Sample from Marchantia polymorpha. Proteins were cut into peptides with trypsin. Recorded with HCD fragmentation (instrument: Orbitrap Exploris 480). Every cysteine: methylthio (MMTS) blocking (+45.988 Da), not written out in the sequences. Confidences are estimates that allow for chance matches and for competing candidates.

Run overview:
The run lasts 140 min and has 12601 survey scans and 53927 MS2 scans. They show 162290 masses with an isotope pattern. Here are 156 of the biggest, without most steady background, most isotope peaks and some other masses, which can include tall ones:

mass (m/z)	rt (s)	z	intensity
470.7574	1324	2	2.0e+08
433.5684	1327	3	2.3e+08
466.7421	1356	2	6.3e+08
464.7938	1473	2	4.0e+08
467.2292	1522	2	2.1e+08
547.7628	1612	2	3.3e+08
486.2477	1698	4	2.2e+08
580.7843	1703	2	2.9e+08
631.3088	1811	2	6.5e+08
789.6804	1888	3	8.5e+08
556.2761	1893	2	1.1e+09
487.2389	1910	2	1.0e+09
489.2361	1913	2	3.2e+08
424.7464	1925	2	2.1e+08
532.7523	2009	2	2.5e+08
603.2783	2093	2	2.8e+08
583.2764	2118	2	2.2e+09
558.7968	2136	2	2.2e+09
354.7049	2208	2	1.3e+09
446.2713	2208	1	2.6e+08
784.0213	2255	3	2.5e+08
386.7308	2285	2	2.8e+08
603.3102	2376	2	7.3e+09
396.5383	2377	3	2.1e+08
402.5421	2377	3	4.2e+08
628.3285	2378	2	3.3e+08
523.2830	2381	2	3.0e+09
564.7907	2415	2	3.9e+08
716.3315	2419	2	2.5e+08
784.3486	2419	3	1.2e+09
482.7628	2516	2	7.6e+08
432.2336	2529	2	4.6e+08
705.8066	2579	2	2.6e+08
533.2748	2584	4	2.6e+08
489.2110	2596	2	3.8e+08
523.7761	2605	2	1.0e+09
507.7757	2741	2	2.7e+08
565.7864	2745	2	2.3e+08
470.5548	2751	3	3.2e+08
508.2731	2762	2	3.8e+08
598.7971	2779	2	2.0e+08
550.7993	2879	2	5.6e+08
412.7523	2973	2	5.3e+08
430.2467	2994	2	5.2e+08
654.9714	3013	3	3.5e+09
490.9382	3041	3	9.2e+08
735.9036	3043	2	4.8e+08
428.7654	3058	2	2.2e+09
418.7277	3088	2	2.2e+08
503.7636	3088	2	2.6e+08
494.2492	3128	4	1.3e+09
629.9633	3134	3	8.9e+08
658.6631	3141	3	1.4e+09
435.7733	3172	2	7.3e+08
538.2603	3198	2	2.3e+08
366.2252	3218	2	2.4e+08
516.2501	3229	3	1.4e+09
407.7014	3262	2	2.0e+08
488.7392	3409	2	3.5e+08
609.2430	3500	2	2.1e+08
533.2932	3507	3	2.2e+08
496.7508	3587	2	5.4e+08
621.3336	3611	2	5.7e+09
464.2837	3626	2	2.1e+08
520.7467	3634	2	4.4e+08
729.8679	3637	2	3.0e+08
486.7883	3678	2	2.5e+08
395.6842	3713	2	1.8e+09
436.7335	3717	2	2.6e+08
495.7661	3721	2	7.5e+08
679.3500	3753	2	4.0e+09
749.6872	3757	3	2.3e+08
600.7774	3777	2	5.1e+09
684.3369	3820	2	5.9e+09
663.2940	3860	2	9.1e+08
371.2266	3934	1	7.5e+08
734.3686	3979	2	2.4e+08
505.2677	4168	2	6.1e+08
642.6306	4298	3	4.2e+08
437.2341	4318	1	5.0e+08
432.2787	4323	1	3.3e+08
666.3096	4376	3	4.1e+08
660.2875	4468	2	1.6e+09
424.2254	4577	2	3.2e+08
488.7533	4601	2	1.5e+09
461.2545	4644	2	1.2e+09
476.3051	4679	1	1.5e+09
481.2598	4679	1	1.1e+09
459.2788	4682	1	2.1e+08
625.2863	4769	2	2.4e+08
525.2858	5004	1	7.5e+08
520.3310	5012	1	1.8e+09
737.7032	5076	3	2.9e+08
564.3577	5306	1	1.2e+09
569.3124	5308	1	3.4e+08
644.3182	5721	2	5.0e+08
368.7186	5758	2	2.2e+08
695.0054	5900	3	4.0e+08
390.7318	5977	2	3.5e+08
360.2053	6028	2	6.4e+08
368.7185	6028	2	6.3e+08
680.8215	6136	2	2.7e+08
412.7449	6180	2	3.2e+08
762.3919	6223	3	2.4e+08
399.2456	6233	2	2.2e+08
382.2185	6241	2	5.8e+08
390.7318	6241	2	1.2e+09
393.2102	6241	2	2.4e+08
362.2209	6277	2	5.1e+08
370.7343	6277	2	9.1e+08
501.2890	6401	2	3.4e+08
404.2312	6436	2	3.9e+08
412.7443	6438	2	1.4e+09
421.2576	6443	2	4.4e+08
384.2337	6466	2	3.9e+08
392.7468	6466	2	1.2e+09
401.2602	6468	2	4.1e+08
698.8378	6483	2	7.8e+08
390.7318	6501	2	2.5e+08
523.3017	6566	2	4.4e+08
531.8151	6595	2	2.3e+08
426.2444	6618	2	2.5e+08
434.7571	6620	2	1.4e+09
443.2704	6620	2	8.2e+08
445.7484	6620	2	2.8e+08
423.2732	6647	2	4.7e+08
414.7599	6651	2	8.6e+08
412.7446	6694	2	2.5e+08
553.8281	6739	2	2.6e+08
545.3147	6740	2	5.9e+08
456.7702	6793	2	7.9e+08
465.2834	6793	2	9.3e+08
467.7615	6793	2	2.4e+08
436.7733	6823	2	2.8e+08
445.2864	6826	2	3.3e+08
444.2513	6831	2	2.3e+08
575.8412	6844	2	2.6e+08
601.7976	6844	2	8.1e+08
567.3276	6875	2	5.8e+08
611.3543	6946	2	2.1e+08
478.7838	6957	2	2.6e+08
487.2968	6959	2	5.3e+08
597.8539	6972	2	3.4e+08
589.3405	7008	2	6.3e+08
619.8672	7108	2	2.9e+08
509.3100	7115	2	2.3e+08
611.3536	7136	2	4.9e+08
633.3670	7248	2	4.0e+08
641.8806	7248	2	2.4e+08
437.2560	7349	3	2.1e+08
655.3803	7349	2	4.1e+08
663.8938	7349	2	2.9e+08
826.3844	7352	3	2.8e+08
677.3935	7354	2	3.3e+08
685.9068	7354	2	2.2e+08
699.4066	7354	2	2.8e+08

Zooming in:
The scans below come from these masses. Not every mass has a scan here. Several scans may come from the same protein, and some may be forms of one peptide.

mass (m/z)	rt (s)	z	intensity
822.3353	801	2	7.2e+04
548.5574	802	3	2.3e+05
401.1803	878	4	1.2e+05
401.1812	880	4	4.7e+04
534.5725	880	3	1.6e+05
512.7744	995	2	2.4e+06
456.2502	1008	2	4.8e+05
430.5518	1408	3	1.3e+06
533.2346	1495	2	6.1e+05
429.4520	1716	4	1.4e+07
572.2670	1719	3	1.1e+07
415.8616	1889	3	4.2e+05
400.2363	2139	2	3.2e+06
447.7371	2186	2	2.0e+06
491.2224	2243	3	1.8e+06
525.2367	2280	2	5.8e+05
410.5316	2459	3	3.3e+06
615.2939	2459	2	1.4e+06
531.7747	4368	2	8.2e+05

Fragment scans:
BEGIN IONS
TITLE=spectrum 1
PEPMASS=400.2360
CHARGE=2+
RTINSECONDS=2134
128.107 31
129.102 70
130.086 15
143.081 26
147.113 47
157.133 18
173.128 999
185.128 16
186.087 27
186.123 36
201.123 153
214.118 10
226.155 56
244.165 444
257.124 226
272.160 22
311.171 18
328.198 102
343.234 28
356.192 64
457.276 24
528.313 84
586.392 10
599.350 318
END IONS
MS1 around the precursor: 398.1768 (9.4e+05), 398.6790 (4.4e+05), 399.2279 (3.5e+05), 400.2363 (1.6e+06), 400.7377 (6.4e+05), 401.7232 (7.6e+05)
Peak labels:
y1 147.113
y2 244.165
y3 343.234
y4 457.276
y5 528.313
y6 599.350
b2 201.123
b3 272.160
y1-H2O 129.102
y1-NH3 130.086
y2-H2O 226.155
a2 173.128
internal AA 143.081
internal LA-CO 157.133
internal LA 185.128
internal AN 186.087
internal NV-CO 186.123
internal NV 214.118
internal AAN 257.124
internal NVP 311.171
internal AANV 356.192
Proposed sequence: SLAANVPK
ID confidence: confident, 99%

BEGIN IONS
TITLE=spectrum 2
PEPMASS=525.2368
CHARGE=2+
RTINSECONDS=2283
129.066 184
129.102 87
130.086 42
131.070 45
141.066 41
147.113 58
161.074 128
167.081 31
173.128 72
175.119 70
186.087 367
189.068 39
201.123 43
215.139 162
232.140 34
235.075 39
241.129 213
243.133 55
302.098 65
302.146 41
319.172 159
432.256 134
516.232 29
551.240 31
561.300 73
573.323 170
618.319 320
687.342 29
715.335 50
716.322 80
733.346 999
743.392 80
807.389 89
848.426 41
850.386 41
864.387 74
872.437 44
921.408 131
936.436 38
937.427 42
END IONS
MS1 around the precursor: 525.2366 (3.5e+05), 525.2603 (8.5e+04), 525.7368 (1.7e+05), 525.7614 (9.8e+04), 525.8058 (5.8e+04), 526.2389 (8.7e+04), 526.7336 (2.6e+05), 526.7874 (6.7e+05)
Peak labels:
y1 175.119
y2 232.140
y3 319.172
y4 432.256
y5 561.300
y6 618.319
y7 733.346
y8 864.387
y9 921.408
b2 129.066
b3 186.087
y3-NH3 302.146
y7-H2O 715.335
y7-NH3 716.322
precursor-H2O²⁺ 516.232
internal GM-CO 161.074
internal IS-CO 173.128
internal GM 189.068
internal IS 201.123
internal EI-CO 215.139
internal EI 243.133
internal N[+0.9840]GE 302.098
Proposed sequence: GAGMN[+0.9840]GEISGR
ID confidence: confident, 99%

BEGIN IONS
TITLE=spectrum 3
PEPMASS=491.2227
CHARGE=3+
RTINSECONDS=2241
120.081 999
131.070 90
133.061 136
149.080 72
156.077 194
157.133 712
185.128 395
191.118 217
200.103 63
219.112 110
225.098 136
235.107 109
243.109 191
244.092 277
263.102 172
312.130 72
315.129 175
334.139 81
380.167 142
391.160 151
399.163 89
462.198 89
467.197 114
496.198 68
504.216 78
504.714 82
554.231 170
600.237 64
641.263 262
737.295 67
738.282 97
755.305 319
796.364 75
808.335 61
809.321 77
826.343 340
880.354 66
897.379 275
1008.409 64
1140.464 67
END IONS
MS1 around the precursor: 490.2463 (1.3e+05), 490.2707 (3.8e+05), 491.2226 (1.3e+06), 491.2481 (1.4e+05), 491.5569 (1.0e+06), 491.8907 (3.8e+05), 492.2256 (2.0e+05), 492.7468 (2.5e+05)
Peak labels:
y1 156.077
y2 243.109
y3 380.167
y4 467.197
y5 554.231
y6 641.263
y7 755.305
y8 826.343
y9 897.379
y11 1140.464
b2 185.128
y2-H2O 225.098
y6-H2O²⁺ 312.130
y7-H2O 737.295
y7-NH3 738.282
y8-H2O 808.335
y8-NH3 809.321
y9-NH3 880.354
y10-NH3 1008.409
y10-H2O²⁺ 504.216
y10-NH3²⁺ 504.714
a2 157.133
internal AF-CO 191.118
internal QA 200.103
internal AF 219.112
internal FD-CO 235.107
internal DQ 244.092
internal FD 263.102
internal DQA 315.129
internal AFD 334.139
internal FDQ 391.160
internal SSSH 399.163
internal AFDQ 462.198
imm(F) 120.081
Proposed sequence: LAFDQAANSSSHSH
ID confidence: confident, 99%

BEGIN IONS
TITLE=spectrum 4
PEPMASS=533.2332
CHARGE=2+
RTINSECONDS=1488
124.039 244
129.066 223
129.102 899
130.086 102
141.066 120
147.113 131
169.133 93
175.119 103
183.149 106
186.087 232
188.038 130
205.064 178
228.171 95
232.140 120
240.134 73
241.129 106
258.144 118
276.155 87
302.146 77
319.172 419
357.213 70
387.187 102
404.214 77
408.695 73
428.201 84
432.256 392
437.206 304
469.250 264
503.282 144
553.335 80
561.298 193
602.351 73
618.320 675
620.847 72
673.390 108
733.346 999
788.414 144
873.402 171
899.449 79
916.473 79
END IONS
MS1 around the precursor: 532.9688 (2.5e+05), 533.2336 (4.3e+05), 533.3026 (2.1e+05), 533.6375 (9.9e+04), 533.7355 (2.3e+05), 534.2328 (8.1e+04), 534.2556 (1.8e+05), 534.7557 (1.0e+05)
Relative to scan 2, this peptide measures about 15.99 Da heavier. Recurring here: scan 2's b3, y1, y2, y3, y4, y5, y6 and y7.
Peak labels:
y1 175.119
y2 232.140
y3 319.172
y4 432.256
y5 561.298
y6 618.320
y7 733.346
b2 129.066
b3 186.087
y3-NH3 302.146
y9-CH4SO 873.402
internal GM[+15.9949] 205.064
internal ISG-H2O 240.134
internal ISG 258.144
internal GEIS 387.187
Proposed sequence: GAGM[+15.9949]N[+0.9840]GEISGR
ID confidence: confident, 99%

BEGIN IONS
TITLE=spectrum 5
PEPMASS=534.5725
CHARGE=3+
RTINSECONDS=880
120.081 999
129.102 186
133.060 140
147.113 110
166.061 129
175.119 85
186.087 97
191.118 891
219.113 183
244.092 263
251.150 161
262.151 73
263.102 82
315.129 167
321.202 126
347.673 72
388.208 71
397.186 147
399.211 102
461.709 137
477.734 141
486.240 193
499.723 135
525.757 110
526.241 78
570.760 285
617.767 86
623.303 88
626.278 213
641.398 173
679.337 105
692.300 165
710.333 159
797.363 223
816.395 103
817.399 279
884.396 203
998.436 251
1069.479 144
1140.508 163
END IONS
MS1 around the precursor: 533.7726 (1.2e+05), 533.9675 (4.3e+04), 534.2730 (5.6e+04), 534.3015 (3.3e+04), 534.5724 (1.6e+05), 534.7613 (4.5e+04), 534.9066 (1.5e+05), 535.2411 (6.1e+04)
Peak labels:
y1 175.119
y2 262.151
y3 399.211
y4 486.240
y5 623.303
y6 710.333
y7 797.363
y8 884.396
y9 998.436
y9²⁺ 499.723
y10 1069.479
y11 1140.508
y11²⁺ 570.760
y13²⁺ 692.300
b2 219.113
y10-H2O²⁺ 526.241
y12-NH3²⁺ 626.278
a2 191.118
internal AN 186.087
internal DQ 244.092
internal FD 263.102
internal DQA 315.129
imm(F) 120.081
Proposed sequence: AFDQAANSSSHSHSR
ID confidence: confident, 99%

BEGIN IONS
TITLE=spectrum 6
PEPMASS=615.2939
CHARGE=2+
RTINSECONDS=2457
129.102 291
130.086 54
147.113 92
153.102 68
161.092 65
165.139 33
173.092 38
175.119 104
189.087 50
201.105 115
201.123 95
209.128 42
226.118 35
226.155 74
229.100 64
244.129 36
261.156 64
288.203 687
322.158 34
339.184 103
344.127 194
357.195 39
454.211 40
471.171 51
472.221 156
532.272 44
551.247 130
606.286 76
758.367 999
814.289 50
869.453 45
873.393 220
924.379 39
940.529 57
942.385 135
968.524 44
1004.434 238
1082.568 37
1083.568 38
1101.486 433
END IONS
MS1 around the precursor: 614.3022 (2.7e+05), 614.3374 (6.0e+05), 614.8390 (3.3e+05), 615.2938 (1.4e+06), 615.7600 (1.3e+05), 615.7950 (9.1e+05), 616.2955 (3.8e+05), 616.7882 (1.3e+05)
Peak labels:
y1 175.119
y2 288.203
y4 532.272
y6 758.367
y7 873.393
y8 1004.434
y9 1101.486
y9²⁺ 551.247
b2 226.155
b3 357.195
b4 472.221
b8 942.385
y5-H2O²⁺ 322.158
b2-NH3 209.128
b3-H2O 339.184
b4-H2O 454.211
b8-H2O 924.379
precursor-H2O²⁺ 606.286
internal PM-CO 201.105
internal PM 229.100
internal PMD 344.127
internal DPEE 471.171
Proposed sequence: KPMDPEEDLR
ID confidence: confident, 99%

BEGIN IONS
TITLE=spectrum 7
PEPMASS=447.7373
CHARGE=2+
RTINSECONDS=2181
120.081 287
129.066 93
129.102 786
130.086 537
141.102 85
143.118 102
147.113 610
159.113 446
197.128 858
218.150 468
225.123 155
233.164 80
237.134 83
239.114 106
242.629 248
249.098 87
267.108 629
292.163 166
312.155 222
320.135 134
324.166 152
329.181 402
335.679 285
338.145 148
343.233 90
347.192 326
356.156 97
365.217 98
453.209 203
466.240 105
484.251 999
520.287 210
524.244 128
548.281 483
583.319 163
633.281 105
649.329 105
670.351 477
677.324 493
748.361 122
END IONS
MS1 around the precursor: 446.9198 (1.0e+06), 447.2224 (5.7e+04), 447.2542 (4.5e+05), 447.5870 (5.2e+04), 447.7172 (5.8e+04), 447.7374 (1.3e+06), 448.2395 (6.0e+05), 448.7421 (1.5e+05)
Peak labels:
y1 147.113
y2 218.150
y3 347.192
y4 484.251
y4²⁺ 242.629
y5 583.319
y5²⁺ 292.163
y6 670.351
y6²⁺ 335.679
b2 225.123
b3 312.155
b5 548.281
b6 677.324
b7 748.361
y1-H2O 129.102
y1-NH3 130.086
y3-H2O 329.181
y4-H2O 466.240
a2 197.128
a5 520.287
a6 649.329
internal VH 237.134
internal HE-CO 239.114
internal HE-H2O 249.098
internal HE 267.108
internal HEA-H2O 320.135
internal SVH 324.166
internal HEA 338.145
internal SVHE 453.209
Proposed sequence: [-17.0265]-QLSVHEAK
ID confidence: confident, 99%

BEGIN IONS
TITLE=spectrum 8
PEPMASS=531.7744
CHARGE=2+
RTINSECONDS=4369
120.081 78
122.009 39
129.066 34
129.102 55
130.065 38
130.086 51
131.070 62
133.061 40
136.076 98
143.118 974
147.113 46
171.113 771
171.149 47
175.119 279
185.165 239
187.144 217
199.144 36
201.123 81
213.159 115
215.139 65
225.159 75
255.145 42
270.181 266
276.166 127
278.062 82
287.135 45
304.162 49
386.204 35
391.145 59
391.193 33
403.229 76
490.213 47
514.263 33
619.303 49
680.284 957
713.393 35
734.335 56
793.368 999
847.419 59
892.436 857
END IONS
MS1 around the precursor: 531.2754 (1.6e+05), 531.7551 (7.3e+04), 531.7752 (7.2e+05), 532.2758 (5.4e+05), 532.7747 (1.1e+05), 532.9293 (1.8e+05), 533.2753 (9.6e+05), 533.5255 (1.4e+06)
Peak labels:
y1 175.119
y2 304.162
y3 403.229
y5 680.284
y6 793.368
y7 892.436
b2 171.113
b3 270.181
y2-NH3 287.135
y3-NH3 386.204
y4-NH3 514.263
a2 143.118
internal VV-CO 171.149
internal VL-CO 185.165
internal VV 199.144
internal VL 213.159
internal CQ 278.062
internal LCQ 391.145
internal VLCQ 490.213
Proposed sequence: AVVLCQVER
ID confidence: confident, 99%

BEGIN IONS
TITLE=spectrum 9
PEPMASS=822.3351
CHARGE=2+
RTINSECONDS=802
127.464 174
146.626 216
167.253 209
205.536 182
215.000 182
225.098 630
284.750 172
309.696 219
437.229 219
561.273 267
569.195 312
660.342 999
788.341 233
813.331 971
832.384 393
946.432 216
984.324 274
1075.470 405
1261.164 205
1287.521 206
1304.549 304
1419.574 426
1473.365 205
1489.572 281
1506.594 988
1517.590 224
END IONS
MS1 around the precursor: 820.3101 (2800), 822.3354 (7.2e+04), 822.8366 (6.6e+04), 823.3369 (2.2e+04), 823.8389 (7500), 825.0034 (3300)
Peak labels:
y5 561.273
y6 660.342
y8 832.384
y9 946.432
y10 1075.470
y12 1304.549
y13 1419.574
y14 1506.594
b2 225.098
b5 569.195
b9 984.324
y12-NH3 1287.521
y14-NH3 1489.572
precursor-H2O²⁺ 813.331
Proposed sequence: HSDNDENGDVGNQSR
ID confidence: confident, 99%

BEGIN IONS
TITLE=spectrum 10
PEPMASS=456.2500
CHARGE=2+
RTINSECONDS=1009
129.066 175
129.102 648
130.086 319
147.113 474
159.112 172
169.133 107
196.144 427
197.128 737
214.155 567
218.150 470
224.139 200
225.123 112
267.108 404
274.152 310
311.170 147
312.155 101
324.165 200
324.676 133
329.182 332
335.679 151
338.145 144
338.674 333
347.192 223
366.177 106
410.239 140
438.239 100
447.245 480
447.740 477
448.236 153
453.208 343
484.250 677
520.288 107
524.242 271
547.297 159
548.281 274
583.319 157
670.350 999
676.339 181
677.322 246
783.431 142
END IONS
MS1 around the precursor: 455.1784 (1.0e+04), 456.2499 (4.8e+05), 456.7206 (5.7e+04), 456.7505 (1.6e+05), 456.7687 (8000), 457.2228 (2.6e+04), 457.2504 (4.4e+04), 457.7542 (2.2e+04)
Against scan 7, this peptide measures about 17.03 Da heavier. The peaks in common include that scan's y1, y2, y3, y4, y5, y6 and y6²⁺. Moved by the same mass: scan 7's b3 to 329.182.
Peak labels:
y1 147.113
y2 218.150
y3 347.192
y4 484.250
y5 583.319
y6 670.350
y6²⁺ 335.679
y7 783.431
b3 329.182
y1-H2O 129.102
y1-NH3 130.086
b2-H2O 224.139
b2-NH3 225.123
b3-H2O 311.170
b3-NH3 312.155
b4-H2O 410.239
b5-H2O 547.297
b5-NH3 548.281
b5-H2O²⁺ 274.152
b6-H2O 676.339
b6-NH3 677.322
b6-H2O²⁺ 338.674
a2 214.155
precursor-H2O²⁺ 447.245
precursor-NH3²⁺ 447.740
internal HE 267.108
internal SVH 324.165
internal HEA 338.145
internal VHE 366.177
internal SVHE 453.208
Proposed sequence: QLSVHEAK
ID confidence: confident, 99%

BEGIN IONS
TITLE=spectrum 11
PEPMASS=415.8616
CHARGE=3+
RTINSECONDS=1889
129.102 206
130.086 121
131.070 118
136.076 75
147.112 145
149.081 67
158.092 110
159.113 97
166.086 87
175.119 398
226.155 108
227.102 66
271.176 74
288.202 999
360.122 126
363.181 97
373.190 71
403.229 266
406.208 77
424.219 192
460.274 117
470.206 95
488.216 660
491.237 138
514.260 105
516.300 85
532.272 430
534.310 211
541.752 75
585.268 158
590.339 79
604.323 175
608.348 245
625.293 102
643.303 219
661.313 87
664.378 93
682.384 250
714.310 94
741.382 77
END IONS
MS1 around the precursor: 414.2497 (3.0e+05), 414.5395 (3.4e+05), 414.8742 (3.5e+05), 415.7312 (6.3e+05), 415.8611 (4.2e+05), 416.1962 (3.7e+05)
Against scan 6, this peptide measures about 15.99 Da heavier. Shared peaks include that scan's b2, y1, y2 and y4. Moved by the same mass: that scan's b3 to 373.190, b4 to 488.216.
Peak labels:
y1 175.119
y2 288.202
y3 403.229
y4 532.272
y5 661.313
b2 226.155
b3 373.190
b4 488.216
b5 585.268
b6 714.310
y1-NH3 158.092
y2-NH3 271.176
y4-H2O 514.260
y5-H2O 643.303
b4-CH4SO 424.219
b4-H2O 470.206
internal PE 227.102
internal PM[+15.9949]D 360.122
Proposed sequence: KPM[+15.9949]DPEEDLR
ID confidence: confident, 99%

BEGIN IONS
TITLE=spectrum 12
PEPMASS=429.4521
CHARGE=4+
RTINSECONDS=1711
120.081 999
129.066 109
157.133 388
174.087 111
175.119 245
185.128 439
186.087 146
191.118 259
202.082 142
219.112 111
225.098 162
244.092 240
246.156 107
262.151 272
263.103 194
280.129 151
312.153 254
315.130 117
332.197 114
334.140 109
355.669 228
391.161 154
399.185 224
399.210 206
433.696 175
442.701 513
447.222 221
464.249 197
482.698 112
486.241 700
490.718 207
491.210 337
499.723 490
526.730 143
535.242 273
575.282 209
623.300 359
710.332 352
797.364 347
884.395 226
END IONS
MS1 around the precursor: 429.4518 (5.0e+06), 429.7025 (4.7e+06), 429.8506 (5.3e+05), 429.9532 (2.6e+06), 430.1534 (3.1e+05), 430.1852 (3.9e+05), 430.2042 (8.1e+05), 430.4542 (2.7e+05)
Against scan 5, the neutral mass is about 113.08 Da heavier. Recurring here: that scan's y2, y3, y4, y5, y6, y7, y8 and y9²⁺. Shifted by that mass: that scan's b2 to 332.197 (b3 here).
Peak labels:
y1 175.119
y2 262.151
y3 399.210
y4 486.241
y5 623.300
y5²⁺ 312.153
y6 710.332
y6²⁺ 355.669
y7 797.364
y7²⁺ 399.185
y8 884.395
y8²⁺ 442.701
y9²⁺ 499.723
y10²⁺ 535.242
b2 185.128
b3 332.197
b4 447.222
b5 575.282
y8-H2O²⁺ 433.696
y9-H2O²⁺ 490.718
y9-NH3²⁺ 491.210
y10-NH3²⁺ 526.730
a2 157.133
internal NS-CO 174.087
internal AN 186.087
internal AF-CO 191.118
internal NS 202.082
internal AF 219.112
internal SH 225.098
internal DQ 244.092
internal FD 263.103
internal DQA 315.130
internal AFD 334.140
internal FDQ 391.161
imm(F) 120.081
Proposed sequence: LAFDQAANSSSHSHSR
ID confidence: confident, 99%

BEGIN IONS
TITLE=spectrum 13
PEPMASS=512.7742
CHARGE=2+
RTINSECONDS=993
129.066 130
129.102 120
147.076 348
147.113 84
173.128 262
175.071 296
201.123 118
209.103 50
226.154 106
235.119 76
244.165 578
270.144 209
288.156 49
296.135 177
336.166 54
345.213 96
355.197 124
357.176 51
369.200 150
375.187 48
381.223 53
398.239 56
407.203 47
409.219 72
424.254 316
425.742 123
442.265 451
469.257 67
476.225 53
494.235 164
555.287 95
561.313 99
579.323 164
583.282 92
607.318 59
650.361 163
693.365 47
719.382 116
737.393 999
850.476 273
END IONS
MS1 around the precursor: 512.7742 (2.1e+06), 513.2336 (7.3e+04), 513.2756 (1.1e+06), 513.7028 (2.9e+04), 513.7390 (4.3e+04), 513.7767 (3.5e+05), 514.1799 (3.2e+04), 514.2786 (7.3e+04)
Peak labels:
y1 147.113
y2 244.165
y3 345.213
y4 442.265
y5 579.323
y6 650.361
y7 737.393
y7²⁺ 369.200
y8 850.476
y8²⁺ 425.742
y9²⁺ 469.257
b2 175.071
b3 288.156
b4 375.187
b6 583.282
y1-H2O 129.102
y2-H2O 226.154
y4-H2O 424.254
y5-H2O 561.313
y7-H2O 719.382
b3-H2O 270.144
b4-H2O 357.176
a2 147.076
a6 555.287
internal SI-CO 173.128
internal SI 201.123
internal AH 209.103
internal HP 235.119
internal SAH 296.135
internal HPT 336.166
internal AHPT 407.203
internal ISAH 409.219
Proposed sequence: SSISAHPTPK
ID confidence: confident, 99%

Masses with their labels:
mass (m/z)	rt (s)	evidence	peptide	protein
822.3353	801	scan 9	HSDNDENGDVGNQSR	dynamin GTPase (A0A176WGT2)
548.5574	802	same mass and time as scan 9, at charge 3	HSDNDENGDVGNQSR	dynamin GTPase (A0A176WGT2)
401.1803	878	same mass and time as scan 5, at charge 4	AFDQAANSSSHSHSR	dynamin GTPase (A0A176WGT2)
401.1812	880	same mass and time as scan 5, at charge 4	AFDQAANSSSHSHSR	dynamin GTPase (A0A176WGT2)
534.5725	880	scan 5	AFDQAANSSSHSHSR	dynamin GTPase (A0A176WGT2)
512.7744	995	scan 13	SSISAHPTPK	dynamin GTPase (A0A176WGT2)
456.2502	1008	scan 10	QLSVHEAK	dynamin GTPase (A0A176WGT2)
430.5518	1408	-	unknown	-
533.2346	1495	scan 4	GAGM[+15.9949]N[+0.9840]GEISGR	dynamin GTPase (A0A176WGT2)
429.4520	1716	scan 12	LAFDQAANSSSHSHSR	dynamin GTPase (A0A176WGT2)
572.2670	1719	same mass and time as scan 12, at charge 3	LAFDQAANSSSHSHSR	dynamin GTPase (A0A176WGT2)
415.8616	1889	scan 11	KPM[+15.9949]DPEEDLR	dynamin GTPase (A0A176WGT2)
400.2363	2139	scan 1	SLAANVPK	dynamin GTPase (A0A176WGT2)
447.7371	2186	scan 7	[-17.0265]-QLSVHEAK	dynamin GTPase (A0A176WGT2)
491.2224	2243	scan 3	LAFDQAANSSSHSH	dynamin GTPase (A0A176WGT2)
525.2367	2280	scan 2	GAGMN[+0.9840]GEISGR	dynamin GTPase (A0A176WGT2)
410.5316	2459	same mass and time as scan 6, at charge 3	KPMDPEEDLR	dynamin GTPase (A0A176WGT2)
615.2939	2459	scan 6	KPMDPEEDLR	dynamin GTPase (A0A176WGT2)
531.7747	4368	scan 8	AVVLCQVER	dynamin GTPase (A0A176WGT2)

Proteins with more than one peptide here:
- Scans 1, 2, 3, 4, 5, 6, 7, 8, 9, 10, 11, 12 and 13: 10 peptides of dynamin GTPase (AXG93_1838s1110, A0A176WGT2). These scans cover residues 758-767, 783-799, 810-819, 850-857, 885-900 and 910-935 of its 955 residues.